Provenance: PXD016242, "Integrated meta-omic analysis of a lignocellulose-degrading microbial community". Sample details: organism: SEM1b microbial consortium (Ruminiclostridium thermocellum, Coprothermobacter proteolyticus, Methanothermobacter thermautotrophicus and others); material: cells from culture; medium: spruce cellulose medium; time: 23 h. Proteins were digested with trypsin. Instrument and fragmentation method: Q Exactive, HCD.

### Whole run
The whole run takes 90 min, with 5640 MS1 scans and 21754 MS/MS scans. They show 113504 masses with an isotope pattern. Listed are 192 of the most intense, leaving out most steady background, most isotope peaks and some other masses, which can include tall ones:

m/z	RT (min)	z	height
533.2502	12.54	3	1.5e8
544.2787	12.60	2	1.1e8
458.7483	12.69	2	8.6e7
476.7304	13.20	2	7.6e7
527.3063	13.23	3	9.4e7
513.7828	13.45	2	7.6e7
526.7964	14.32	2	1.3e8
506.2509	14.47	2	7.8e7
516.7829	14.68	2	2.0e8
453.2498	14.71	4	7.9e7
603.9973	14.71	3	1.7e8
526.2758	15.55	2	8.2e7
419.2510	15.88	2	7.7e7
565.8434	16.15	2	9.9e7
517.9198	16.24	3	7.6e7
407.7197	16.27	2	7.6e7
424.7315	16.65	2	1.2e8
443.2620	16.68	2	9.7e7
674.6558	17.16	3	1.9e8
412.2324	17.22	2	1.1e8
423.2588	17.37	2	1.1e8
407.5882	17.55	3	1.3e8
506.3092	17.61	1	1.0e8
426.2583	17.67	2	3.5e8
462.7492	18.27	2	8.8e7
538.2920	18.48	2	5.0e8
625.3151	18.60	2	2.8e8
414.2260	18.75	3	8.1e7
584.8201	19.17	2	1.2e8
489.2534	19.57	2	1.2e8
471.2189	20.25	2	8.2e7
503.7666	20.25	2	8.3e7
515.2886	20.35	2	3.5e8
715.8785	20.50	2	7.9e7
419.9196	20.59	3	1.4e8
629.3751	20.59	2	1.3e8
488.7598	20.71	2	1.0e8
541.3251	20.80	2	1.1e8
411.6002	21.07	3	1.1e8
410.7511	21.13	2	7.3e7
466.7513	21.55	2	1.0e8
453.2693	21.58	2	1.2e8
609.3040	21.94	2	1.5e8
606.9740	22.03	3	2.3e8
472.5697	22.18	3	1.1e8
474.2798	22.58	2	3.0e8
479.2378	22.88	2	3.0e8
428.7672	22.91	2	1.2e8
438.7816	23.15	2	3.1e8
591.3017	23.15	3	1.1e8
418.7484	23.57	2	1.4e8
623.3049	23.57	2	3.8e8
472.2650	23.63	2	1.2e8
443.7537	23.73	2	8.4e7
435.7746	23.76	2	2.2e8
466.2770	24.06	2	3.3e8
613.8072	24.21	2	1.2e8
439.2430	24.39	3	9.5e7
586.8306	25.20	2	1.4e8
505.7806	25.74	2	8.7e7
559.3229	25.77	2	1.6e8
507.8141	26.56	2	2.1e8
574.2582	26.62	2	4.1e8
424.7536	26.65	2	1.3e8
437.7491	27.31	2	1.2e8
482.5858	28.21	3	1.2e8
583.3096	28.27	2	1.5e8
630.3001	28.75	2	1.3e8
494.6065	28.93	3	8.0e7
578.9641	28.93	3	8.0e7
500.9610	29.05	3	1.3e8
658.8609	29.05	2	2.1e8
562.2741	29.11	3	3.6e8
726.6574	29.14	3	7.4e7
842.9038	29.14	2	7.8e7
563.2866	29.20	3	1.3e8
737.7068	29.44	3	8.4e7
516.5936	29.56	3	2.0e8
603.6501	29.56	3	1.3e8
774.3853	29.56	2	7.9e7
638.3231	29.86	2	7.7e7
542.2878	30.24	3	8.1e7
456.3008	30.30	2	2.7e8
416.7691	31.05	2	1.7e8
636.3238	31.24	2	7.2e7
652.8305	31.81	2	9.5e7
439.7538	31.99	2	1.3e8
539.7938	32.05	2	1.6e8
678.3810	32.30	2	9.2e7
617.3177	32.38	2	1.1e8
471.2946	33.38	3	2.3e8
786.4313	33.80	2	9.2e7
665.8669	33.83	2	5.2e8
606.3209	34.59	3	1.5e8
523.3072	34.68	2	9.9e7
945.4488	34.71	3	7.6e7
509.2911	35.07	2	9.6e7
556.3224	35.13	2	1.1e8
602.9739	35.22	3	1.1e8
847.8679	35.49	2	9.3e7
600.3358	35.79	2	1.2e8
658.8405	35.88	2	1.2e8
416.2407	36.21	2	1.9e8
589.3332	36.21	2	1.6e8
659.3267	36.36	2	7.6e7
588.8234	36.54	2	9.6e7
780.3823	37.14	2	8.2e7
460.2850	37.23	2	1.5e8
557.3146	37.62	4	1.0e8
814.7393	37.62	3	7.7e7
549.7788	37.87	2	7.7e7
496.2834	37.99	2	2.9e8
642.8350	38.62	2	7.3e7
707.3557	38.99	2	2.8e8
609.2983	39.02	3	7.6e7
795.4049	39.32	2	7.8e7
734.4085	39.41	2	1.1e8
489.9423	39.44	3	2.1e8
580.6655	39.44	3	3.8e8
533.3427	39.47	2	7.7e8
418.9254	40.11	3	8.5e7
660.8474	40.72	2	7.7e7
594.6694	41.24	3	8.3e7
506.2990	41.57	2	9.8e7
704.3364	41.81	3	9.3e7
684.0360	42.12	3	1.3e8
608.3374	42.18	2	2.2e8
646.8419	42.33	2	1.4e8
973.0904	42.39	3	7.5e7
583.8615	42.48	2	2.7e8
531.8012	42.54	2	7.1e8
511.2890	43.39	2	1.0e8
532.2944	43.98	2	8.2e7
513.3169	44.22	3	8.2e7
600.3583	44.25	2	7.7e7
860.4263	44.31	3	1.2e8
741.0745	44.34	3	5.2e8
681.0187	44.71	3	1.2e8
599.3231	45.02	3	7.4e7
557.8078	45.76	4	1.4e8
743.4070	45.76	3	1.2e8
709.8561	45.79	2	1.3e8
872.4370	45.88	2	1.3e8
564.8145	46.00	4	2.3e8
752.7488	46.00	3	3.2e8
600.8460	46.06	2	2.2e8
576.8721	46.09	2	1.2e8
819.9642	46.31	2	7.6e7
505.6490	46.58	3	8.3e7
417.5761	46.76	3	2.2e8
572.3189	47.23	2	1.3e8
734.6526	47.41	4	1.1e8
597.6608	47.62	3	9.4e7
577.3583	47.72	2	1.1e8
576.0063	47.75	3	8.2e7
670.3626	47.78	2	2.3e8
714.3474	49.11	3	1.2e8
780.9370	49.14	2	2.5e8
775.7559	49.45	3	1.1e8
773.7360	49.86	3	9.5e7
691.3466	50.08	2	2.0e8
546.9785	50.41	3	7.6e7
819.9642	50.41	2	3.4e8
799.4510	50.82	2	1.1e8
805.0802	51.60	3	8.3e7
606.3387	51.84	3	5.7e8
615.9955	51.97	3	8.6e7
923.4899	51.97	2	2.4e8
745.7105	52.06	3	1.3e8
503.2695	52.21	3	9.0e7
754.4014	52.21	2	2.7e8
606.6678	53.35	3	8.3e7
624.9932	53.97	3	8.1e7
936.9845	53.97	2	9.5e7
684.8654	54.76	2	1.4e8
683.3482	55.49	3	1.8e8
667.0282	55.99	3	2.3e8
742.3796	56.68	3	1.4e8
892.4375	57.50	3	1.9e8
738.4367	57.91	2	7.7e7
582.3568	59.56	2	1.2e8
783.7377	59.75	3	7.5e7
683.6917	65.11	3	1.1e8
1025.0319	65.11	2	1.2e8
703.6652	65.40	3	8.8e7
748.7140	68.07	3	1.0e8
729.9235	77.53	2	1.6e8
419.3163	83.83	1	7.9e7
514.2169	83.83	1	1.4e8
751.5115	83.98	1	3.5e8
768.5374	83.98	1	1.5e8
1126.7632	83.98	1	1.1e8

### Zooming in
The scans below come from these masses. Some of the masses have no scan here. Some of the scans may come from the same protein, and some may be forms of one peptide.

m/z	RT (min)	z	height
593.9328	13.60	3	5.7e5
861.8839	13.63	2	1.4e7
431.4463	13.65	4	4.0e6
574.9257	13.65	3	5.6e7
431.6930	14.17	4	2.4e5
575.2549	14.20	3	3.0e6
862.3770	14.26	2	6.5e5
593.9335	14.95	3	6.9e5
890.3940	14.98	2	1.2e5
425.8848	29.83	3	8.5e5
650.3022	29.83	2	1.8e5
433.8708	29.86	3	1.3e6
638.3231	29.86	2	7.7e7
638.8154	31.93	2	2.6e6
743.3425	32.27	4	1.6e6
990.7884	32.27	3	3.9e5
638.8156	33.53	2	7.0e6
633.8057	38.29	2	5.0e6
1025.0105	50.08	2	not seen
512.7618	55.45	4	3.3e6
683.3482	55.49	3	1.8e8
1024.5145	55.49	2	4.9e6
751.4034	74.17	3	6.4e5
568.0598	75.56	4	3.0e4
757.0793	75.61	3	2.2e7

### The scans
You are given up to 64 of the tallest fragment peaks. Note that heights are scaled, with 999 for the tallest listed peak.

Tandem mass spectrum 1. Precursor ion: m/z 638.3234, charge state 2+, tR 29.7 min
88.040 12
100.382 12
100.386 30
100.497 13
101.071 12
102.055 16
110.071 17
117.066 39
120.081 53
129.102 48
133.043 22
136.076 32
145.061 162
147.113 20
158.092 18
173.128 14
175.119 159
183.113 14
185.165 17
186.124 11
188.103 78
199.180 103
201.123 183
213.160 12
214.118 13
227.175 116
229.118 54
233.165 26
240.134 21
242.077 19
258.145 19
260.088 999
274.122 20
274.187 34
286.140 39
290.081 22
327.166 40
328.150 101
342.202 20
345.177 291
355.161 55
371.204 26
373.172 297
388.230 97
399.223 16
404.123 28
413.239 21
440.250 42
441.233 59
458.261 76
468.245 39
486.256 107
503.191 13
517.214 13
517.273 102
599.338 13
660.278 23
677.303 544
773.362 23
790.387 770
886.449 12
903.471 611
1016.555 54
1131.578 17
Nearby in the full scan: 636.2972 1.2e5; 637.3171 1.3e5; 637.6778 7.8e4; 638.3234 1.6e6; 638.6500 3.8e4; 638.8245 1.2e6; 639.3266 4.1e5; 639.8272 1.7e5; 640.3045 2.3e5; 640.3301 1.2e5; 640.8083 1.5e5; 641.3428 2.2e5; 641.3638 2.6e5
Best hit: SGDILLC[Carbamidomethyl]ENVR
How sure: 0.99
Protein: Phosphoglycerate kinase (pgk, B5Y8I0, Coprothermobacter proteolyticus)
Peak labels:
88.040 12 D immonium
100.382 12 unknown
100.386 30 unknown
100.497 13 unknown
101.071 12 unknown
102.055 16 E immonium
110.071 17 unknown
117.066 39 a2
120.081 53 unknown
129.102 48 unknown
133.043 22 C(cam) immonium
136.076 32 unknown
145.061 162 b2
147.113 20 unknown
158.092 18 y1-17
173.128 14 unknown
175.119 159 y1
183.113 14 unknown
185.165 17 unknown
186.124 11 int(NV-28)
188.103 78 unknown
199.180 103 int(IL-28)
201.123 183 int(DI-28)
213.160 12 unknown
214.118 13 int(NV)
227.175 116 int(IL)
229.118 54 int(DI)
233.165 26 unknown
240.134 21 unknown
242.077 19 b3-18
258.145 19 unknown
260.088 999 b3
274.122 20 int(LC[Carbamidomethyl])
274.187 34 y2
286.140 39 int(GDI)
290.081 22 int(C[Carbamidomethyl]E)
327.166 40 unknown
328.150 101 unknown
342.202 20 int(DIL)
345.177 291 a4
355.161 55 b4-18
371.204 26 y3-17
373.172 297 b4
388.230 97 y3
399.223 16 int(GDIL)
404.123 28 int(C[Carbamidomethyl]EN)
413.239 21 unknown
440.250 42 unknown
441.233 59 unknown
458.261 76 a5
468.245 39 b5-18
486.256 107 b5
503.191 13 int(C[Carbamidomethyl]ENV)
517.214 13 unknown
517.273 102 y4
599.338 13 b6
660.278 23 y5-17
677.303 544 y5
773.362 23 y6-17
790.387 770 y6
886.449 12 y7-17
903.471 611 y7
1016.555 54 y8
1131.578 17 y9

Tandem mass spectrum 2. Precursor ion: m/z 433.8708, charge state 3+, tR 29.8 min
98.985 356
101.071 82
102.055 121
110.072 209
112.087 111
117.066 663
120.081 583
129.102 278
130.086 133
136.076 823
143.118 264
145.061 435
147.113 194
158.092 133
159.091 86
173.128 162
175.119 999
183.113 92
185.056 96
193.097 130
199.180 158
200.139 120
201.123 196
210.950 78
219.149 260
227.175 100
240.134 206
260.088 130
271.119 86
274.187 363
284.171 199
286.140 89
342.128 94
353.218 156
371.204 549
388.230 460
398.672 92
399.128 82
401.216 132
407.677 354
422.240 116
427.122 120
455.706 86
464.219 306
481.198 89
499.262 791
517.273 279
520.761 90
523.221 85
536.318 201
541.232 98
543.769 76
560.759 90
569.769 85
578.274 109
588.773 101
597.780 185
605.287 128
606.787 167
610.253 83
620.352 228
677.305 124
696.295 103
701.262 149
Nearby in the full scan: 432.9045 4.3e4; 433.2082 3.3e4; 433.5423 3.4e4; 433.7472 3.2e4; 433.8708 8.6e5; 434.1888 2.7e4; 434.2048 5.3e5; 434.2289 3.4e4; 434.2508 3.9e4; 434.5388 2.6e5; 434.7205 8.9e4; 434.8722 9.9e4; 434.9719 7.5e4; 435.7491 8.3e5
Relative to scan 1, the neutral mass is about 23.96 Da heavier. Recurring here: that scan's b2, b3, y1, y2 and y3. Shifted by that mass: that scan's y4 to 541.232, y5 to 701.262.
Best hit: SGDILLC[Carbamidomethyl]ENVR + an aluminium ion in place of three protons (+23.958 Da) (site open)
How sure: 0.90
Protein: Phosphoglycerate kinase (pgk, B5Y8I0, Coprothermobacter proteolyticus)
Peak labels:
98.985 356 unknown
101.071 82 unknown
102.055 121 unknown
110.072 209 unknown
112.087 111 R-17 immonium
117.066 663 a2
120.081 583 unknown
129.102 278 unknown
130.086 133 unknown
136.076 823 unknown
143.118 264 unknown
145.061 435 b2
147.113 194 unknown
158.092 133 y1-17
159.091 86 unknown
173.128 162 unknown
175.119 999 y1
183.113 92 unknown
185.056 96 unknown
193.097 130 unknown
199.180 158 int(IL-28)
200.139 120 unknown
201.123 196 unknown
210.950 78 unknown
219.149 260 unknown
227.175 100 int(IL)
240.134 206 unknown
260.088 130 b3
271.119 86 y4^2
274.187 363 y2
284.171 199 unknown
286.140 89 int(GDI)
342.128 94 y5-18^2
353.218 156 unknown
371.204 549 y3-17
388.230 460 y3
398.672 92 y6-18^2
399.128 82 unknown
401.216 132 unknown
407.677 354 y6^2
422.240 116 unknown
427.122 120 int(LC[Carbamidomethyl]E[Cation:Al])
455.706 86 y7-17^2
464.219 306 y7^2
481.198 89 unknown
499.262 791 unknown
517.273 279 unknown
520.761 90 y8^2
523.221 85 y4-18
536.318 201 unknown
541.232 98 y4
543.769 76 unknown
560.759 90 unknown
569.769 85 unknown
578.274 109 y9^2
588.773 101 unknown
597.780 185 y10-18^2
605.287 128 unknown
606.787 167 y10^2
610.253 83 unknown
620.352 228 unknown
677.305 124 unknown
696.295 103 unknown
701.262 149 y5

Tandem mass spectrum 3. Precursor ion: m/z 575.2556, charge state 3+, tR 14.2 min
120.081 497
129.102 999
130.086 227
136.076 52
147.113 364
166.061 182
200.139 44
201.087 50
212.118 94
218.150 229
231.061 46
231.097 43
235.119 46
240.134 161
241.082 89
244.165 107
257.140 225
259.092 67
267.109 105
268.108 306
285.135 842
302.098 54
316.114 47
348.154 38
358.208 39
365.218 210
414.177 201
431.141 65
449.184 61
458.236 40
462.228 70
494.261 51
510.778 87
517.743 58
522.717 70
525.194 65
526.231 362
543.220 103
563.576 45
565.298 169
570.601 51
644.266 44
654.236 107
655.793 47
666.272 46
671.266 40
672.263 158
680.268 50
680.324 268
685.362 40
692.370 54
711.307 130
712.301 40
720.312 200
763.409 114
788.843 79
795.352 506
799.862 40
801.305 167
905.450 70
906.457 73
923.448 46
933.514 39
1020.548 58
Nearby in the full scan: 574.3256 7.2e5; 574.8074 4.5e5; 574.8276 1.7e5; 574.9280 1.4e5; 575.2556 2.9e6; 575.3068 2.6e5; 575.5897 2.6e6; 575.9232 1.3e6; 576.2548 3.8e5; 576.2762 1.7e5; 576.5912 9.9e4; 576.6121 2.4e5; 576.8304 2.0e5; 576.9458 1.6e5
Best hit: FHEEEEKN[Deamidated]DAEFAK
How sure: 0.99
Protein: Phosphoglycerate kinase (pgk, B5Y8I0, Coprothermobacter proteolyticus)
Peak labels:
120.081 497 F immonium
129.102 999 y1-18
130.086 227 y1-17
136.076 52 unknown
147.113 364 y1
166.061 182 unknown
200.139 44 y2-18
201.087 50 int(AE)
212.118 94 unknown
218.150 229 y2
231.061 46 int(N[Deamidated]D)
231.097 43 int(EE-28)
235.119 46 unknown
240.134 161 unknown
241.082 89 int(EE-18)
244.165 107 unknown
257.140 225 a2
259.092 67 int(EE)
267.109 105 int(HE)
268.108 306 unknown
285.135 842 b2
302.098 54 int(N[Deamidated]DA)
316.114 47 int(DAE)
348.154 38 int(AEF)
358.208 39 unknown
365.218 210 y3
414.177 201 b3
431.141 65 int(N[Deamidated]DAE)
449.184 61 unknown
458.236 40 unknown
462.228 70 y8^2
494.261 51 y4
510.778 87 unknown
517.743 58 y9-18^2
522.717 70 b8^2
525.194 65 int(HEEE)
526.231 362 y13^3
543.220 103 b4
563.576 45 unknown
565.298 169 y5
570.601 51 unknown
644.266 44 a5
654.236 107 unknown
655.793 47 y11^2
666.272 46 unknown
671.266 40 b11-18^2
672.263 158 b5
680.268 50 b11^2
680.324 268 y6
685.362 40 unknown
692.370 54 unknown
711.307 130 y12-18^2
712.301 40 unknown
720.312 200 y12^2
763.409 114 unknown
788.843 79 y13^2
795.352 506 y7
799.862 40 unknown
801.305 167 b6
905.450 70 unknown
906.457 73 unknown
923.448 46 y8
933.514 39 unknown
1020.548 58 unknown

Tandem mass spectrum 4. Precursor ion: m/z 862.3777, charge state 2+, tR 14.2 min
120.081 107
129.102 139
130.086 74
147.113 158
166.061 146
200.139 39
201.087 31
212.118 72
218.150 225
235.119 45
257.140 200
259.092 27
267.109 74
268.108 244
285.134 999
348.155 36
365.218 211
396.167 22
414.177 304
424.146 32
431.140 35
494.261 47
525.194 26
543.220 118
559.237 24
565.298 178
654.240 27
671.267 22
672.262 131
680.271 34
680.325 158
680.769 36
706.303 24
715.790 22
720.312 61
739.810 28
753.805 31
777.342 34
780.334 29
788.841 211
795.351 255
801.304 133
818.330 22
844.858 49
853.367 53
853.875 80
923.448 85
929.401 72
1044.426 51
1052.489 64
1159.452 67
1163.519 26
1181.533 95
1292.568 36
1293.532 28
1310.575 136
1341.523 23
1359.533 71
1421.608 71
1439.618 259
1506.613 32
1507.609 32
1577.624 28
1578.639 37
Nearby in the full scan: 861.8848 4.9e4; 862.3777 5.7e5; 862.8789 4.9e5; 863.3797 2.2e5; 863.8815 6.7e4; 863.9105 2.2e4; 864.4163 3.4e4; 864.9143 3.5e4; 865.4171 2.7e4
Same neutral mass as scan 3, at another charge and at about the same time. The peaks in common include that scan's y3, y4, y5, y6, y7, y8, y12^2 and y13^2.
Best hit: FHEEEEKN[Deamidated]DAEFAK
How sure: 0.99
Protein: Phosphoglycerate kinase (pgk, B5Y8I0, Coprothermobacter proteolyticus)
Peak labels:
120.081 107 F immonium
129.102 139 y1-18
130.086 74 y1-17
147.113 158 y1
166.061 146 unknown
200.139 39 y2-18
201.087 31 int(AE)
212.118 72 unknown
218.150 225 y2
235.119 45 unknown
257.140 200 a2
259.092 27 int(EE)
267.109 74 int(HE)
268.108 244 unknown
285.134 999 b2
348.155 36 int(AEF)
365.218 211 y3
396.167 22 b3-18
414.177 304 b3
424.146 32 unknown
431.140 35 int(N[Deamidated]DAE)
494.261 47 y4
525.194 26 int(HEEE)
543.220 118 b4
559.237 24 unknown
565.298 178 y5
654.240 27 unknown
671.267 22 b11-18^2
672.262 131 b5
680.271 34 b11^2
680.325 158 y6
680.769 36 b11^2 iso1
706.303 24 unknown
715.790 22 unknown
720.312 61 y12^2
739.810 28 unknown
753.805 31 b12^2
777.342 34 y7-18
780.334 29 y13-17^2
788.841 211 y13^2
795.351 255 y7
801.304 133 b6
818.330 22 unknown
844.858 49 unknown
853.367 53 parent-18^2
853.875 80 parent-18^2 iso1
923.448 85 y8
929.401 72 b7
1044.426 51 b8
1052.489 64 y9
1159.452 67 b9
1163.519 26 y10-18
1181.533 95 y10
1292.568 36 y11-18
1293.532 28 unknown
1310.575 136 y11
1341.523 23 b11-18
1359.533 71 b11
1421.608 71 y12-18
1439.618 259 y12
1506.613 32 b12
1507.609 32 b12 iso1
1577.624 28 unknown
1578.639 37 unknown

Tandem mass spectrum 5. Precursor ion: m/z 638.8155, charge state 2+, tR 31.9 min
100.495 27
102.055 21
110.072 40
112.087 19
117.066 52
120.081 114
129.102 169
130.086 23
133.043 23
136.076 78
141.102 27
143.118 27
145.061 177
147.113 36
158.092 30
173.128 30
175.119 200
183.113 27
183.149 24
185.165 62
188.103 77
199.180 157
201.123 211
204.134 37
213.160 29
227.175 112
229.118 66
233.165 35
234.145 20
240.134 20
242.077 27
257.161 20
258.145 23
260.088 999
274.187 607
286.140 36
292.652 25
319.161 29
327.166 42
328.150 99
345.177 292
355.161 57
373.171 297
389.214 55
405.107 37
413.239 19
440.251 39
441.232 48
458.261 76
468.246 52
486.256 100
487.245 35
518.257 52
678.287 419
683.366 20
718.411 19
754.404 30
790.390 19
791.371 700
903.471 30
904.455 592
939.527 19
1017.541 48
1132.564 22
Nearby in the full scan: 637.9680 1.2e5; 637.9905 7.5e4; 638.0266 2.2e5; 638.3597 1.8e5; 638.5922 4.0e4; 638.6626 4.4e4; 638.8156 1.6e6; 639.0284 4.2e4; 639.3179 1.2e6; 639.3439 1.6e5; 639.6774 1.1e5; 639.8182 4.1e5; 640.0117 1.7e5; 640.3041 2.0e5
Relative to scan 1, this peptide measures about 0.98 Da heavier. The peaks in common include scan 1's b2, b3, b4, b5, y1 and y2. Moved by the same mass: scan 1's y3 to 389.214, y4 to 518.257, y5 to 678.287, y6 to 791.371, y7 to 904.455.
Best hit: SGDILLC[Carbamidomethyl]EN[Deamidated]VR
How sure: 0.99
Protein: Phosphoglycerate kinase (pgk, B5Y8I0, Coprothermobacter proteolyticus)
Peak labels:
100.495 27 unknown
102.055 21 E immonium
110.072 40 unknown
112.087 19 R-17 immonium
117.066 52 a2
120.081 114 unknown
129.102 169 unknown
130.086 23 unknown
133.043 23 C(cam) immonium
136.076 78 unknown
141.102 27 unknown
143.118 27 unknown
145.061 177 b2
147.113 36 unknown
158.092 30 y1-17
173.128 30 unknown
175.119 200 y1
183.113 27 unknown
183.149 24 unknown
185.165 62 unknown
188.103 77 unknown
199.180 157 int(IL-28)
201.123 211 int(DI-28)
204.134 37 unknown
213.160 29 unknown
227.175 112 int(IL)
229.118 66 int(DI)
233.165 35 unknown
234.145 20 unknown
240.134 20 unknown
242.077 27 b3-18
257.161 20 y2-17
258.145 23 unknown
260.088 999 b3
274.187 607 y2
286.140 36 int(GDI)
292.652 25 unknown
319.161 29 unknown
327.166 42 unknown
328.150 99 unknown
345.177 292 a4
355.161 57 b4-18
373.171 297 b4
389.214 55 y3
405.107 37 int(C[Carbamidomethyl]EN[Deamidated])
413.239 19 unknown
440.251 39 unknown
441.232 48 unknown
458.261 76 a5
468.246 52 b5-18
486.256 100 b5
487.245 35 unknown
518.257 52 y4
678.287 419 y5
683.366 20 unknown
718.411 19 unknown
754.404 30 unknown
790.390 19 unknown
791.371 700 y6
903.471 30 unknown
904.455 592 y7
939.527 19 unknown
1017.541 48 y8
1132.564 22 y9

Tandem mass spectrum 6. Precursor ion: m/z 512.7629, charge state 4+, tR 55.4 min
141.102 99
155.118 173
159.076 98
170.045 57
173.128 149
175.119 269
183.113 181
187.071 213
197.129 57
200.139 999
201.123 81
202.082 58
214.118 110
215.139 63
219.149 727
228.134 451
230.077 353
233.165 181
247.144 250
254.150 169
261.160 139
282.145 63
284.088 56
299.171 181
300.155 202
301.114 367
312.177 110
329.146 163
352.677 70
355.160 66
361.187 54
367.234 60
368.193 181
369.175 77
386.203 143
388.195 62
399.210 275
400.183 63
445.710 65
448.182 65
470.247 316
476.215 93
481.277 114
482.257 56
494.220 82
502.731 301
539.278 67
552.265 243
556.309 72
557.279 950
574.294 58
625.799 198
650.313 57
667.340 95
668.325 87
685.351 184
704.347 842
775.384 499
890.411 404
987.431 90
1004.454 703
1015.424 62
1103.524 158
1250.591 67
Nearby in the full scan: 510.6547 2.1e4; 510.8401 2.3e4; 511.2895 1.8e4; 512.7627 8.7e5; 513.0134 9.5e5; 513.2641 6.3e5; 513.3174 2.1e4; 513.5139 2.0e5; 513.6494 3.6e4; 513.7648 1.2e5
Best hit: NIASLGEIFVNDAFSASHR
How sure: 0.99
Protein: Phosphoglycerate kinase (pgk, B5Y8I0, Coprothermobacter proteolyticus)
Peak labels:
141.102 99 unknown
155.118 173 unknown
159.076 98 int(AS)
170.045 57 unknown
173.128 149 int(SL-28)
175.119 269 y1
183.113 181 int(SL-18)
187.071 213 int(GE)
197.129 57 unknown
200.139 999 a2
201.123 81 int(SL)
202.082 58 int(ND-28)
214.118 110 int(VN)
215.139 63 unknown
219.149 727 int(FV-28)
228.134 451 b2
230.077 353 int(ND)
233.165 181 int(IF-28)
247.144 250 int(FV)
254.150 169 unknown
261.160 139 int(IF)
282.145 63 b3-17
284.088 56 unknown
299.171 181 b3
300.155 202 int(LGE)
301.114 367 int(NDA)
312.177 110 y2
329.146 163 int(VND)
352.677 70 y6^2
355.160 66 unknown
361.187 54 int(FVN)
367.234 60 unknown
368.193 181 b4-18
369.175 77 b4-17
386.203 143 b4
388.195 62 y7^2
399.210 275 y3
400.183 63 int(VNDA)
445.710 65 y8^2
448.182 65 int(NDAF)
470.247 316 y4
476.215 93 int(FVND)
481.277 114 b5-18
482.257 56 b5-17
494.220 82 y9-17^2
502.731 301 y9^2
539.278 67 b6-17
552.265 243 y10^2
556.309 72 b6
557.279 950 y5
574.294 58 unknown
625.799 198 y11^2
650.313 57 unknown
667.340 95 b7-18
668.325 87 b7-17
685.351 184 b7
704.347 842 y6
775.384 499 y7
890.411 404 y8
987.431 90 y9-17
1004.454 703 y9
1015.424 62 unknown
1103.524 158 y10
1250.591 67 y11

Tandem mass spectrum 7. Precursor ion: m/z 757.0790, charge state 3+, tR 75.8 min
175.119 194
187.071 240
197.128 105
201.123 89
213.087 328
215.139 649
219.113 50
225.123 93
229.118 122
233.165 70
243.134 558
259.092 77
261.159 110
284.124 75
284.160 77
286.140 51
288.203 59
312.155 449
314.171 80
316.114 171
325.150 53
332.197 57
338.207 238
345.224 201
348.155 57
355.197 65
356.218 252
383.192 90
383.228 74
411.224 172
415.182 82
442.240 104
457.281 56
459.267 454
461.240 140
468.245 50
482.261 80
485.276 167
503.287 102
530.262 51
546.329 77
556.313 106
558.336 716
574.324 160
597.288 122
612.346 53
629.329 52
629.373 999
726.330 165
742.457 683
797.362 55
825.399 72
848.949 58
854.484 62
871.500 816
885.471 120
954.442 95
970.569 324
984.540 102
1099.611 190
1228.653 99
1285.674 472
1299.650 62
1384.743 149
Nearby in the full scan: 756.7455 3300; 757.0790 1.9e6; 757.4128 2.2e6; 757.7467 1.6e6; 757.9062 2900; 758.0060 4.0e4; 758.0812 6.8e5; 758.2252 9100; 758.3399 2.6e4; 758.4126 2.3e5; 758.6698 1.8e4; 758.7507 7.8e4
Best hit: EILFAPDVVGEEVELAVNGLR
How sure: 0.99
Protein: Phosphoglycerate kinase (pgk, B5Y8I0, Coprothermobacter proteolyticus)
Peak labels:
175.119 194 y1
187.071 240 int(GE)
197.128 105 unknown
201.123 89 int(EV-28)
213.087 328 int(PD)
215.139 649 a2
219.113 50 int(FA)
225.123 93 b2-18
229.118 122 int(EV)
233.165 70 int(LF-28)
243.134 558 b2
259.092 77 int(EE)
261.159 110 int(LF)
284.124 75 int(APD)
284.160 77 unknown
286.140 51 int(VGE)
288.203 59 y2
312.155 449 int(PDV)
314.171 80 int(DVV)
316.114 171 int(GEE)
325.150 53 unknown
332.197 57 int(LFA)
338.207 238 b3-18
345.224 201 y3
348.155 57 unknown
355.197 65 unknown
356.218 252 b3
383.192 90 int(APDV)
383.228 74 unknown
411.224 172 int(PDVV)
415.182 82 int(VGEE)
442.240 104 y4-17
457.281 56 unknown
459.267 454 y4
461.240 140 unknown
468.245 50 int(PDVVG)
482.261 80 unknown
485.276 167 b4-18
503.287 102 b4
530.262 51 unknown
546.329 77 a5
556.313 106 b5-18
558.336 716 y5
574.324 160 b5
597.288 122 int(PDVVGE)
612.346 53 y6-17
629.329 52 unknown
629.373 999 y6
726.330 165 unknown
742.457 683 y7
797.362 55 unknown
825.399 72 unknown
848.949 58 unknown
854.484 62 unknown
871.500 816 y8
885.471 120 b8
954.442 95 unknown
970.569 324 y9
984.540 102 b9
1099.611 190 y10
1228.653 99 y11
1285.674 472 y12
1299.650 62 b12
1384.743 149 y13

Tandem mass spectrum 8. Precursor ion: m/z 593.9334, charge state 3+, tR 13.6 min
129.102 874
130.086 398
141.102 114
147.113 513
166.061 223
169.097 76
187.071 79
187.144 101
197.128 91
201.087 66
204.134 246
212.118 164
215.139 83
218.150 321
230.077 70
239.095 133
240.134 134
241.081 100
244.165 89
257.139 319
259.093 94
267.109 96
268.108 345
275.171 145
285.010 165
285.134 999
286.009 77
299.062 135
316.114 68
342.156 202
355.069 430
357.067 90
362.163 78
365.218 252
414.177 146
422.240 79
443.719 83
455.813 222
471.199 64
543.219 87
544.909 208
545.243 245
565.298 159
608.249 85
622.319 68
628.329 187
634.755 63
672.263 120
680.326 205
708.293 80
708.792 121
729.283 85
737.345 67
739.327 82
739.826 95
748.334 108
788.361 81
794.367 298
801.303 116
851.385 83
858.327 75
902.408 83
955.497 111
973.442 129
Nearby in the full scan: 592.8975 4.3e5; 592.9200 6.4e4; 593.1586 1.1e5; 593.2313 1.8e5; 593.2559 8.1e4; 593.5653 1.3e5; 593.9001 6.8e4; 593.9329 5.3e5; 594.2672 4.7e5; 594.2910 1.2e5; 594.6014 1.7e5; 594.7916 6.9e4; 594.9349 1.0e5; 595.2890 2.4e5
Against scan 3, the neutral mass is about 56.03 Da heavier. Shared peaks include that scan's b4, b5, b6, y1, y2, y3, y5 and y6. Moved by the same mass, divided by the ion's charge: scan 3's b11^2 to 708.293, y12^2 to 748.334, y13^3 to 544.909.
Best hit: FHEEEEK[Carbamidomethyl]NDAEFAK
How sure: 0.55
Competing matches: FHEEEE[Carbamidomethyl]KNDAEFAK, 0.10; FHEEE[Carbamidomethyl]EKNDAEFAK, 0.10
Too few site-determining ions to place the modification firmly.
Protein: Phosphoglycerate kinase (pgk, B5Y8I0, Coprothermobacter proteolyticus), if the peptide is right
Peak labels (best match):
129.102 874 y1-18
130.086 398 y1-17
141.102 114 unknown
147.113 513 y1
166.061 223 unknown
169.097 76 unknown
187.071 79 int(DA)
187.144 101 unknown
197.128 91 unknown
201.087 66 int(AE)
204.134 246 unknown
212.118 164 unknown
215.139 83 unknown
218.150 321 y2
230.077 70 int(ND)
239.095 133 unknown
240.134 134 unknown
241.081 100 int(EE-18)
244.165 89 unknown
257.139 319 a2
259.093 94 int(EE)
267.109 96 int(HE)
268.108 345 unknown
275.171 145 unknown
285.010 165 unknown
285.134 999 b2
286.009 77 unknown
299.062 135 unknown
316.114 68 int(DAE)
342.156 202 unknown
355.069 430 unknown
357.067 90 unknown
362.163 78 unknown
365.218 252 y3
414.177 146 b3
422.240 79 unknown
443.719 83 unknown
455.813 222 unknown
471.199 64 unknown
543.219 87 b4
544.909 208 y13^3
545.243 245 y13^3 iso1
565.298 159 y5
608.249 85 b9^2
622.319 68 unknown
628.329 187 unknown
634.755 63 unknown
672.263 120 b5
680.326 205 y6
708.293 80 b11^2
708.792 121 b11^2 iso1
729.283 85 unknown
737.345 67 unknown
739.327 82 y12-18^2
739.826 95 y12-18^2 iso1
748.334 108 y12^2
788.361 81 unknown
794.367 298 y7
801.303 116 b6
851.385 83 unknown
858.327 75 unknown
902.408 83 unknown
955.497 111 unknown
973.442 129 unknown

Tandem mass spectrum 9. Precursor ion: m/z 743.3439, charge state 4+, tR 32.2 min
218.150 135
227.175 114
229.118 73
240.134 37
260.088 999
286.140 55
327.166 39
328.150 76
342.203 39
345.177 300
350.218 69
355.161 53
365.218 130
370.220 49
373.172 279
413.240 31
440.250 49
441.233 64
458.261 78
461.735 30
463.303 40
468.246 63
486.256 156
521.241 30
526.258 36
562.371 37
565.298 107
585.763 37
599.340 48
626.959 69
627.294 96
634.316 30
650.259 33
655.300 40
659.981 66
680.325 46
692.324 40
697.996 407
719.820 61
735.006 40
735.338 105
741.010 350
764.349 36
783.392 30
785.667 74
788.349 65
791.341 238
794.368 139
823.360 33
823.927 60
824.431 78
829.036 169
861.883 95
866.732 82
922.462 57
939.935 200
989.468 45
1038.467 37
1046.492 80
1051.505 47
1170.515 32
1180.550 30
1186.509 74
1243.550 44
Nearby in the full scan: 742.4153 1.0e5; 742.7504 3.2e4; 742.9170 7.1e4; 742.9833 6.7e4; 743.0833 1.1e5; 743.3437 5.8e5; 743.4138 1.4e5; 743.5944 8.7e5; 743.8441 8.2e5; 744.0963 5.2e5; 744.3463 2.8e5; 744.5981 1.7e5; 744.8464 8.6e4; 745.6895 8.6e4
Relative to scan 1, the neutral mass is about 1694.71 Da heavier. Shared peaks include scan 1's b3, b4, b5 and b6.
Best hit: SGDILLC[Trioxidation]ENVRFHEEEEKNDAEFAK
How sure: 0.85
Protein: Phosphoglycerate kinase (pgk, B5Y8I0, Coprothermobacter proteolyticus)
Peak labels:
218.150 135 y2
227.175 114 int(IL)
229.118 73 int(DI)
240.134 37 unknown
260.088 999 b3
286.140 55 int(GDI)
327.166 39 unknown
328.150 76 unknown
342.203 39 int(DIL)
345.177 300 a4
350.218 69 unknown
355.161 53 b4-18
365.218 130 y3
370.220 49 int(NVR)
373.172 279 b4
413.240 31 unknown
440.250 49 unknown
441.233 64 int(RFH)
458.261 78 a5
461.735 30 y8^2
463.303 40 unknown
468.246 63 b5-18
486.256 156 b5
521.241 30 unknown
526.258 36 y9^2
562.371 37 unknown
565.298 107 y5
585.763 37 unknown
599.340 48 b6
626.959 69 y15^3
627.294 96 y15^3 iso1
634.316 30 unknown
650.259 33 unknown
655.300 40 y11^2
659.981 66 y16^3
680.325 46 y6
692.324 40 unknown
697.996 407 y17^3
719.820 61 y12^2
735.006 40 unknown
735.338 105 unknown
741.010 350 y18^3
764.349 36 b19^3
783.392 30 unknown
785.667 74 unknown
788.349 65 y13^2
791.341 238 y19^3
794.368 139 y7
823.360 33 unknown
823.927 60 unknown
824.431 78 unknown
829.036 169 y20^3
861.883 95 y14^2
866.732 82 y21^3
922.462 57 y8
939.935 200 y15^2
989.468 45 y16^2
1038.467 37 unknown
1046.492 80 y17^2
1051.505 47 y9
1170.515 32 unknown
1180.550 30 y10
1186.509 74 y19^2
1243.550 44 unknown

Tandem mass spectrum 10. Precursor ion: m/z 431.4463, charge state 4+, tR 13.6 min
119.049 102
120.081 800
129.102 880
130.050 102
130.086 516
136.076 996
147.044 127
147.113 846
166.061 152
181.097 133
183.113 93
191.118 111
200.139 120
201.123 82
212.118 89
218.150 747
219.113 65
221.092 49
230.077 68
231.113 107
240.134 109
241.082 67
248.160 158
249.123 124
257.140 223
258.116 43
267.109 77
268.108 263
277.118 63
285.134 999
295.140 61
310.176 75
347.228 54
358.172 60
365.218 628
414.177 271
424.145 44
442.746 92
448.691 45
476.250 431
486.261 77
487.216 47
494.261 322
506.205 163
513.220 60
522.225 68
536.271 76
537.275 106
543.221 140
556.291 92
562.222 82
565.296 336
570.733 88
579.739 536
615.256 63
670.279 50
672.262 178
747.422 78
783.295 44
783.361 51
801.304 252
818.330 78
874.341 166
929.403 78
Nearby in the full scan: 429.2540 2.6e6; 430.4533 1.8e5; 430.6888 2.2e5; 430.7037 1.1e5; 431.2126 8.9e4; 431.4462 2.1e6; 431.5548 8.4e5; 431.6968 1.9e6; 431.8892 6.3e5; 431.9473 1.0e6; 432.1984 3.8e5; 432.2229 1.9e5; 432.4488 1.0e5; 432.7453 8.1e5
Relative to scan 4, this peptide measures about 0.98 Da lighter. Shared peaks include scan 4's b5, b6, b7, y1, y2, y3, y4 and y5.
Best hit: FHEEEEKNDAEFAK
How sure: 0.99
Protein: Phosphoglycerate kinase (pgk, B5Y8I0, Coprothermobacter proteolyticus)
Peak labels:
119.049 102 unknown
120.081 800 F immonium
129.102 880 y1-18
130.050 102 unknown
130.086 516 y1-17
136.076 996 unknown
147.044 127 unknown
147.113 846 y1
166.061 152 unknown
181.097 133 unknown
183.113 93 y3^2
191.118 111 int(FA-28)
200.139 120 y2-18
201.123 82 y2-17
212.118 89 unknown
218.150 747 y2
219.113 65 int(FA)
221.092 49 unknown
230.077 68 int(ND)
231.113 107 unknown
240.134 109 unknown
241.082 67 unknown
248.160 158 unknown
249.123 124 int(EF-28)
257.140 223 a2
258.116 43 unknown
267.109 77 int(HE)
268.108 263 unknown
277.118 63 int(EF)
285.134 999 b2
295.140 61 unknown
310.176 75 unknown
347.228 54 unknown
358.172 60 int(KND)
365.218 628 y3
414.177 271 b3
424.145 44 unknown
442.746 92 unknown
448.691 45 unknown
476.250 431 y4-18
486.261 77 unknown
487.216 47 int(EKND)
494.261 322 y4
506.205 163 unknown
513.220 60 b8-18^2
522.225 68 b8^2
536.271 76 unknown
537.275 106 unknown
543.221 140 b4
556.291 92 unknown
562.222 82 unknown
565.296 336 y5
570.733 88 b9-18^2
579.739 536 b9^2
615.256 63 b10^2
670.279 50 unknown
672.262 178 b5
747.422 78 unknown
783.295 44 b6-18
783.361 51 unknown
801.304 252 b6
818.330 78 unknown
874.341 166 unknown
929.403 78 b7

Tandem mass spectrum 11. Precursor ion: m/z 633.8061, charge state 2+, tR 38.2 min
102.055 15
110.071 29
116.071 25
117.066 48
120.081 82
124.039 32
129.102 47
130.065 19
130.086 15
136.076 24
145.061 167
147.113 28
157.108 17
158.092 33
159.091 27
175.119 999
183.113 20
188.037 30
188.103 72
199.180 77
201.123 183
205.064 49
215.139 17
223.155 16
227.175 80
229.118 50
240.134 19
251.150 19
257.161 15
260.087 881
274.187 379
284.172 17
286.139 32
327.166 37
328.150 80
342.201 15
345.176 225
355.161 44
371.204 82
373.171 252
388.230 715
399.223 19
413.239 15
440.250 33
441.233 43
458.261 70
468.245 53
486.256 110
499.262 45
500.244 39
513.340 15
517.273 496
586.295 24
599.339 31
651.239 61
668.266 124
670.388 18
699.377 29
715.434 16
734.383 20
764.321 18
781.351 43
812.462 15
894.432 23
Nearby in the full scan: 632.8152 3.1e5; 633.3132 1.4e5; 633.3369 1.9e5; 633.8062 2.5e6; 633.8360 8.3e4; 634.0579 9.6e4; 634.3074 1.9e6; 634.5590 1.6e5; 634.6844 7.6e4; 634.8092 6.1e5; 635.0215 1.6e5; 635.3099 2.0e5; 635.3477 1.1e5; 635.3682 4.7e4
Compared with scan 1, this peptide measures about 9.03 Da lighter. The peaks in common include that scan's b3, b4, b5, b6, y1, y2, y3 and y4. Moved by the same mass: that scan's y5 to 668.266, y6 to 781.351, y7 to 894.432.
Best hit: SGDILLC[Trioxidation]ENVR
How sure: 0.90
Protein: Phosphoglycerate kinase (pgk, B5Y8I0, Coprothermobacter proteolyticus)
Peak labels:
102.055 15 E immonium
110.071 29 unknown
116.071 25 unknown
117.066 48 a2
120.081 82 unknown
124.039 32 unknown
129.102 47 unknown
130.065 19 unknown
130.086 15 unknown
136.076 24 unknown
145.061 167 b2
147.113 28 unknown
157.108 17 y1-18
158.092 33 y1-17
159.091 27 unknown
175.119 999 y1
183.113 20 unknown
188.037 30 unknown
188.103 72 unknown
199.180 77 int(IL-28)
201.123 183 int(DI-28)
205.064 49 unknown
215.139 17 unknown
223.155 16 unknown
227.175 80 int(IL)
229.118 50 int(DI)
240.134 19 unknown
251.150 19 unknown
257.161 15 y2-17
260.087 881 b3
274.187 379 y2
284.172 17 unknown
286.139 32 int(GDI)
327.166 37 unknown
328.150 80 unknown
342.201 15 int(DIL)
345.176 225 a4
355.161 44 b4-18
371.204 82 y3-17
373.171 252 b4
388.230 715 y3
399.223 19 int(GDIL)
413.239 15 unknown
440.250 33 unknown
441.233 43 unknown
458.261 70 a5
468.245 53 b5-18
486.256 110 b5
499.262 45 y4-18
500.244 39 y4-17
513.340 15 unknown
517.273 496 y4
586.295 24 unknown
599.339 31 b6
651.239 61 y5-17
668.266 124 y5
670.388 18 unknown
699.377 29 unknown
715.434 16 unknown
734.383 20 unknown
764.321 18 y6-17
781.351 43 y6
812.462 15 unknown
894.432 23 y7

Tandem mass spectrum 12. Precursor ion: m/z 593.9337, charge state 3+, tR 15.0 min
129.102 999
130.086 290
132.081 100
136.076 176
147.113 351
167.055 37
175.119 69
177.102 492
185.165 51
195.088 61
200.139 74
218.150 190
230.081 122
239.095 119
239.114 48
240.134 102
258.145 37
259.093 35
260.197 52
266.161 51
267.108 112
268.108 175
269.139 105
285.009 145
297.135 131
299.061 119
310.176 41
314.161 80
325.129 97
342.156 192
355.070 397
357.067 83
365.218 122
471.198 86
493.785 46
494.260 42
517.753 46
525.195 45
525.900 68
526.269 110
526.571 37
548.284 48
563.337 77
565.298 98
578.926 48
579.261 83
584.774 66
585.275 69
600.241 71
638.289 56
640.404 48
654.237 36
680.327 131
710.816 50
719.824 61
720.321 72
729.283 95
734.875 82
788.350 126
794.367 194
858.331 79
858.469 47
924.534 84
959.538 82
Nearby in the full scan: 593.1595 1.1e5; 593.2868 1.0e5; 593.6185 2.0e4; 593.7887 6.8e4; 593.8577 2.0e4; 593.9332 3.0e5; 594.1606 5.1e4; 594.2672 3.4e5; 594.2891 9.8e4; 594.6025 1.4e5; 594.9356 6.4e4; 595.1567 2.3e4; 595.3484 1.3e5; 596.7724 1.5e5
Relative to scan 10, the neutral mass is about 57.02 Da heavier. Recurring here: that scan's y1, y2, y3, y4 and y5. Shifted by that mass: scan 10's b2 to 342.156, b3 to 471.198, b4 to 600.241, b5 to 729.283, b6 to 858.331.
Best hit: [Carbamidomethyl]-FHEEEEKNDAEFAK
How sure: 0.85
Protein: Phosphoglycerate kinase (pgk, B5Y8I0, Coprothermobacter proteolyticus)
Peak labels:
129.102 999 y1-18
130.086 290 y1-17
132.081 100 unknown
136.076 176 unknown
147.113 351 y1
167.055 37 unknown
175.119 69 unknown
177.102 492 a1
185.165 51 unknown
195.088 61 unknown
200.139 74 y2-18
218.150 190 y2
230.081 122 unknown
239.095 119 unknown
239.114 48 unknown
240.134 102 unknown
258.145 37 unknown
259.093 35 unknown
260.197 52 unknown
266.161 51 unknown
267.108 112 unknown
268.108 175 unknown
269.139 105 unknown
285.009 145 unknown
297.135 131 unknown
299.061 119 unknown
310.176 41 unknown
314.161 80 a2
325.129 97 unknown
342.156 192 b2
355.070 397 unknown
357.067 83 unknown
365.218 122 y3
471.198 86 b3
493.785 46 unknown
494.260 42 y4
517.753 46 unknown
525.195 45 int(HEEE)
525.900 68 y13^3
526.269 110 unknown
526.571 37 unknown
548.284 48 unknown
563.337 77 unknown
565.298 98 y5
578.926 48 unknown
579.261 83 unknown
584.774 66 unknown
585.275 69 unknown
600.241 71 b4
638.289 56 unknown
640.404 48 unknown
654.237 36 unknown
680.327 131 y6
710.816 50 y12-18^2
719.824 61 y12^2
720.321 72 y12^2 iso1
729.283 95 b5
734.875 82 unknown
788.350 126 y13^2
794.367 194 y7
858.331 79 b6
858.469 47 unknown
924.534 84 unknown
959.538 82 unknown

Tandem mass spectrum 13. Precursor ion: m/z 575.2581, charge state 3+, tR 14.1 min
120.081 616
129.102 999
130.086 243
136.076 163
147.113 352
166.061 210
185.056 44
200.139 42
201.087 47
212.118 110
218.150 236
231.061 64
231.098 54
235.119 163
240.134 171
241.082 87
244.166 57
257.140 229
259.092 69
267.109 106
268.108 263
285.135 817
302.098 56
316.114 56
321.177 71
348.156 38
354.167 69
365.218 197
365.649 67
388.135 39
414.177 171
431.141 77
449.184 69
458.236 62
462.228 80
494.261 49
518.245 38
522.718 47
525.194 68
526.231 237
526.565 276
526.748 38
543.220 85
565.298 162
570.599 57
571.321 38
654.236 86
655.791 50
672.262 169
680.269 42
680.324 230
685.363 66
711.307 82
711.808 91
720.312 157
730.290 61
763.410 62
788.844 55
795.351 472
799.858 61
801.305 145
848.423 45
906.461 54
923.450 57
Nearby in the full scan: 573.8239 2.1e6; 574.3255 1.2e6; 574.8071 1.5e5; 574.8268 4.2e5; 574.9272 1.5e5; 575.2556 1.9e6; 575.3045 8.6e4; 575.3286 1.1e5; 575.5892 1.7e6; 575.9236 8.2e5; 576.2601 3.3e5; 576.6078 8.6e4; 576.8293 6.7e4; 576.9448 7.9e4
Same precursor as scan 3 and at about the same time. The peaks in common include scan 3's y6, y7, y8, y8^2, y11^2, y12^2, y13^2 and y13^3.
Best hit: FHEEEEKN[Deamidated]DAEFAK
How sure: 0.99
Protein: Phosphoglycerate kinase (pgk, B5Y8I0, Coprothermobacter proteolyticus)
Peak labels:
120.081 616 F immonium
129.102 999 y1-18
130.086 243 y1-17
136.076 163 unknown
147.113 352 y1
166.061 210 unknown
185.056 44 unknown
200.139 42 y2-18
201.087 47 int(AE)
212.118 110 unknown
218.150 236 y2
231.061 64 int(N[Deamidated]D)
231.098 54 int(EE-28)
235.119 163 unknown
240.134 171 unknown
241.082 87 int(EE-18)
244.166 57 unknown
257.140 229 a2
259.092 69 int(EE)
267.109 106 int(HE)
268.108 263 unknown
285.135 817 b2
302.098 56 int(N[Deamidated]DA)
316.114 56 int(DAE)
321.177 71 unknown
348.156 38 int(AEF)
354.167 69 unknown
365.218 197 y3
365.649 67 unknown
388.135 39 int(EEE)
414.177 171 b3
431.141 77 int(N[Deamidated]DAE)
449.184 69 unknown
458.236 62 unknown
462.228 80 y8^2
494.261 49 y4
518.245 38 unknown
522.718 47 b8^2
525.194 68 int(HEEE)
526.231 237 y13^3
526.565 276 y13^3 iso1
526.748 38 y9^2
543.220 85 b4
565.298 162 y5
570.599 57 unknown
571.321 38 unknown
654.236 86 unknown
655.791 50 y11^2
672.262 169 b5
680.269 42 b11^2
680.324 230 y6
685.363 66 unknown
711.307 82 y12-18^2
711.808 91 y12-18^2 iso1
720.312 157 y12^2
730.290 61 unknown
763.410 62 unknown
788.844 55 y13^2
795.351 472 y7
799.858 61 unknown
801.305 145 b6
848.423 45 unknown
906.461 54 unknown
923.450 57 y8

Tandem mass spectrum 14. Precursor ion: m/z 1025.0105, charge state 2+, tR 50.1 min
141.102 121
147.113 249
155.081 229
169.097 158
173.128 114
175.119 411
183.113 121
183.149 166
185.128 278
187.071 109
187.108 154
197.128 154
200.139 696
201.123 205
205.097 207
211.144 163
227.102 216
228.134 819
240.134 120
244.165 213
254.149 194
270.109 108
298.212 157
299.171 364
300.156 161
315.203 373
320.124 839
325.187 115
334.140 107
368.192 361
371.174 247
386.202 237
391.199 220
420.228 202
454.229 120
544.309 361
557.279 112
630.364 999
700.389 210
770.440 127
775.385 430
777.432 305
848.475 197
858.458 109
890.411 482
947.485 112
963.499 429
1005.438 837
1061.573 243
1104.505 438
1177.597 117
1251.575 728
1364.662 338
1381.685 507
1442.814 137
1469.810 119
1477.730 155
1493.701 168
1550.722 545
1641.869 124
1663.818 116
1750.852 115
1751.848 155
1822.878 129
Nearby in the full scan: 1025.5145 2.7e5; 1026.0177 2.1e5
Against scan 6, this peptide measures about 0.98 Da heavier. Recurring here: that scan's b2, b3, b4, y1, y5, y7 and y8. Moved by the same mass: scan 6's y9 to 1005.438, y10 to 1104.505, y11 to 1251.575.
Best hit: NIASLGEIFVN[Deamidated]DAFSASHR
How sure: 0.99
Protein: Phosphoglycerate kinase (pgk, B5Y8I0, Coprothermobacter proteolyticus)
Peak labels:
141.102 121 unknown
147.113 249 unknown
155.081 229 unknown
169.097 158 unknown
173.128 114 int(SL-28)
175.119 411 y1
183.113 121 int(SL-18)
183.149 166 unknown
185.128 278 int(IA)
187.071 109 int(GE)
187.108 154 unknown
197.128 154 unknown
200.139 696 a2
201.123 205 int(SL)
205.097 207 unknown
211.144 163 unknown
227.102 216 unknown
228.134 819 b2
240.134 120 unknown
244.165 213 unknown
254.149 194 unknown
270.109 108 unknown
298.212 157 unknown
299.171 364 b3
300.156 161 int(LGE)
315.203 373 unknown
320.124 839 unknown
325.187 115 unknown
334.140 107 int(DAF)
368.192 361 b4-18
371.174 247 unknown
386.202 237 b4
391.199 220 unknown
420.228 202 unknown
454.229 120 unknown
544.309 361 unknown
557.279 112 y5
630.364 999 unknown
700.389 210 unknown
770.440 127 unknown
775.385 430 y7
777.432 305 unknown
848.475 197 unknown
858.458 109 unknown
890.411 482 y8
947.485 112 unknown
963.499 429 unknown
1005.438 837 y9
1061.573 243 unknown
1104.505 438 y10
1177.597 117 unknown
1251.575 728 y11
1364.662 338 y12
1381.685 507 unknown
1442.814 137 unknown
1469.810 119 unknown
1477.730 155 unknown
1493.701 168 y13
1550.722 545 y14
1641.869 124 unknown
1663.818 116 y15
1750.852 115 y16
1751.848 155 y16 iso1
1822.878 129 unknown

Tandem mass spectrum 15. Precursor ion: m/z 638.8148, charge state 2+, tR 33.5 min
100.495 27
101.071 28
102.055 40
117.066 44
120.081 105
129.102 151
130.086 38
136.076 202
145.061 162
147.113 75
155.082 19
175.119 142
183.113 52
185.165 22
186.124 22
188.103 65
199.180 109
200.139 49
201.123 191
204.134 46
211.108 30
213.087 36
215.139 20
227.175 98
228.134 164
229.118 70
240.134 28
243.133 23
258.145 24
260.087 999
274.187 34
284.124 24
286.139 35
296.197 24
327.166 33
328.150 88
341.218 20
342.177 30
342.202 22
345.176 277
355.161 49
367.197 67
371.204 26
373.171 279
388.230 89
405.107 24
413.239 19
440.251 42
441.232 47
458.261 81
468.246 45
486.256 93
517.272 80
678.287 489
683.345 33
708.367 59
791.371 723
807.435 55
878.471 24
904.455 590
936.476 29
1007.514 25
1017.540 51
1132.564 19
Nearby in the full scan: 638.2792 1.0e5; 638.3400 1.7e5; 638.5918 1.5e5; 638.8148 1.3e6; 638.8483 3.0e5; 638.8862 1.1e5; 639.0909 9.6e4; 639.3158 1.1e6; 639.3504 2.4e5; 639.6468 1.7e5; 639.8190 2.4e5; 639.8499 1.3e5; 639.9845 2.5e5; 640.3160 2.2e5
Best hit: unknown

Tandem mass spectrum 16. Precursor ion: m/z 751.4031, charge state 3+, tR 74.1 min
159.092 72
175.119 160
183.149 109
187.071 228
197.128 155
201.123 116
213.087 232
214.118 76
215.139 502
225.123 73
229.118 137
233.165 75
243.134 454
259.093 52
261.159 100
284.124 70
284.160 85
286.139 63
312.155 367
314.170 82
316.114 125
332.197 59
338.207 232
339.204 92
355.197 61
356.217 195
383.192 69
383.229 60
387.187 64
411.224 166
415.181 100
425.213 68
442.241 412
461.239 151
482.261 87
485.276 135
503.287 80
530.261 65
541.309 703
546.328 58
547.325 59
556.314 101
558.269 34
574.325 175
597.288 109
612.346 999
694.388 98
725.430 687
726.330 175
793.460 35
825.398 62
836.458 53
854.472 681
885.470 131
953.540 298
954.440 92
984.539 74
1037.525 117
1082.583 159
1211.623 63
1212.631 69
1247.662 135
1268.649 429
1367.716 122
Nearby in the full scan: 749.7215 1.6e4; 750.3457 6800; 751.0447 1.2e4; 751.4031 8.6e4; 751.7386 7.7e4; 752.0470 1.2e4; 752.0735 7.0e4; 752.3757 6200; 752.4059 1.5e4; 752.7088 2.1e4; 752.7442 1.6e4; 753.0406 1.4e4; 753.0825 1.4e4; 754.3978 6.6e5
Relative to scan 7, this peptide measures about 17.03 Da lighter. Shared peaks include that scan's b2, b3, b4, b5, b8, b9 and y1. Moved by the same mass: scan 7's y4 to 442.241, y5 to 541.309, y6 to 612.346, y7 to 725.430, y8 to 854.472.
Best hit: EILFAPDVVGEEVELAVN[Ammonia-loss]GLR
How sure: 0.70
Protein: Phosphoglycerate kinase (pgk, B5Y8I0, Coprothermobacter proteolyticus), if the peptide is right
Peak labels:
159.092 72 unknown
175.119 160 y1
183.149 109 unknown
187.071 228 int(GE)
197.128 155 unknown
201.123 116 int(EV-28)
213.087 232 int(PD)
214.118 76 unknown
215.139 502 a2
225.123 73 b2-18
229.118 137 int(EV)
233.165 75 int(LF-28)
243.134 454 b2
259.093 52 int(EE)
261.159 100 int(LF)
284.124 70 int(APD)
284.160 85 unknown
286.139 63 int(VGE)
312.155 367 int(PDV)
314.170 82 int(DVV)
316.114 125 int(GEE)
332.197 59 int(LFA)
338.207 232 b3-18
339.204 92 unknown
355.197 61 unknown
356.217 195 b3
383.192 69 int(APDV)
383.229 60 unknown
387.187 64 unknown
411.224 166 int(PDVV)
415.181 100 int(VGEE)
425.213 68 y4-17
442.241 412 y4
461.239 151 unknown
482.261 87 unknown
485.276 135 b4-18
503.287 80 b4
530.261 65 unknown
541.309 703 y5
546.328 58 a5
547.325 59 unknown
556.314 101 b5-18
558.269 34 unknown
574.325 175 b5
597.288 109 int(PDVVGE)
612.346 999 y6
694.388 98 unknown
725.430 687 y7
726.330 175 unknown
793.460 35 unknown
825.398 62 unknown
836.458 53 y8-18
854.472 681 y8
885.470 131 b8
953.540 298 y9
954.440 92 unknown
984.539 74 b9
1037.525 117 unknown
1082.583 159 y10
1211.623 63 y11
1212.631 69 y11 iso1
1247.662 135 unknown
1268.649 429 y12
1367.716 122 y13

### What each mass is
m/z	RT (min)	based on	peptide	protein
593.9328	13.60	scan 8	FHEEEEK[Carbamidomethyl]NDAEFAK (uncertain)	pgk, if the peptide is right
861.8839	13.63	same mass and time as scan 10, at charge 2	FHEEEEKNDAEFAK	pgk
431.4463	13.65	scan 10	FHEEEEKNDAEFAK	pgk
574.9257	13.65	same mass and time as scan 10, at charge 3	FHEEEEKNDAEFAK	pgk
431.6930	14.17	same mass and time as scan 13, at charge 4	FHEEEEKN[Deamidated]DAEFAK	pgk
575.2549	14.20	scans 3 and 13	FHEEEEKN[Deamidated]DAEFAK	pgk
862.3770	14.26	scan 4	FHEEEEKN[Deamidated]DAEFAK	pgk
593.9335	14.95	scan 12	[Carbamidomethyl]-FHEEEEKNDAEFAK	pgk
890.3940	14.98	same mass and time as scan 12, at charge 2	[Carbamidomethyl]-FHEEEEKNDAEFAK	pgk
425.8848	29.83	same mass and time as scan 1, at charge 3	SGDILLC[Carbamidomethyl]ENVR	pgk
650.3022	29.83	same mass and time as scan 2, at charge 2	SGDILLC[Carbamidomethyl]ENVR with an aluminium ion in place of three protons (+23.958 Da) (unlocalised)	pgk
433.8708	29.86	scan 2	SGDILLC[Carbamidomethyl]ENVR + an aluminium ion in place of three protons (+23.958 Da) (site open)	pgk
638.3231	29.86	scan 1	SGDILLC[Carbamidomethyl]ENVR	pgk
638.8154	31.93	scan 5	SGDILLC[Carbamidomethyl]EN[Deamidated]VR	pgk
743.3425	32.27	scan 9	SGDILLC[Trioxidation]ENVRFHEEEEKNDAEFAK	pgk
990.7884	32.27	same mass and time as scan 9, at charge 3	SGDILLC[Trioxidation]ENVRFHEEEEKNDAEFAK	pgk
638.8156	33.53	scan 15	no label	-
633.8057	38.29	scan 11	SGDILLC[Trioxidation]ENVR	pgk
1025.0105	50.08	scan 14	NIASLGEIFVN[Deamidated]DAFSASHR	pgk
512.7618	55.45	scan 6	NIASLGEIFVNDAFSASHR	pgk
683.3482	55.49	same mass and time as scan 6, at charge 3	NIASLGEIFVNDAFSASHR	pgk
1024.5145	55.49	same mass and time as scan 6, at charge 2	NIASLGEIFVNDAFSASHR	pgk
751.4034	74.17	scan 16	EILFAPDVVGEEVELAVN[Ammonia-loss]GLR (uncertain)	pgk, if the peptide is right
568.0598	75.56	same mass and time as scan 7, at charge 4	EILFAPDVVGEEVELAVNGLR	pgk
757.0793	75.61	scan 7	EILFAPDVVGEEVELAVNGLR	pgk

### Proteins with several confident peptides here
- Scans 1, 2, 3, 4, 5, 6, 7, 9, 10, 11, 12, 13 and 14: 5 peptides of Phosphoglycerate kinase (pgk, B5Y8I0, Coprothermobacter proteolyticus). These scans cover residues 88-152 of its 393 residues. Scans 8 and 16 may belong here too.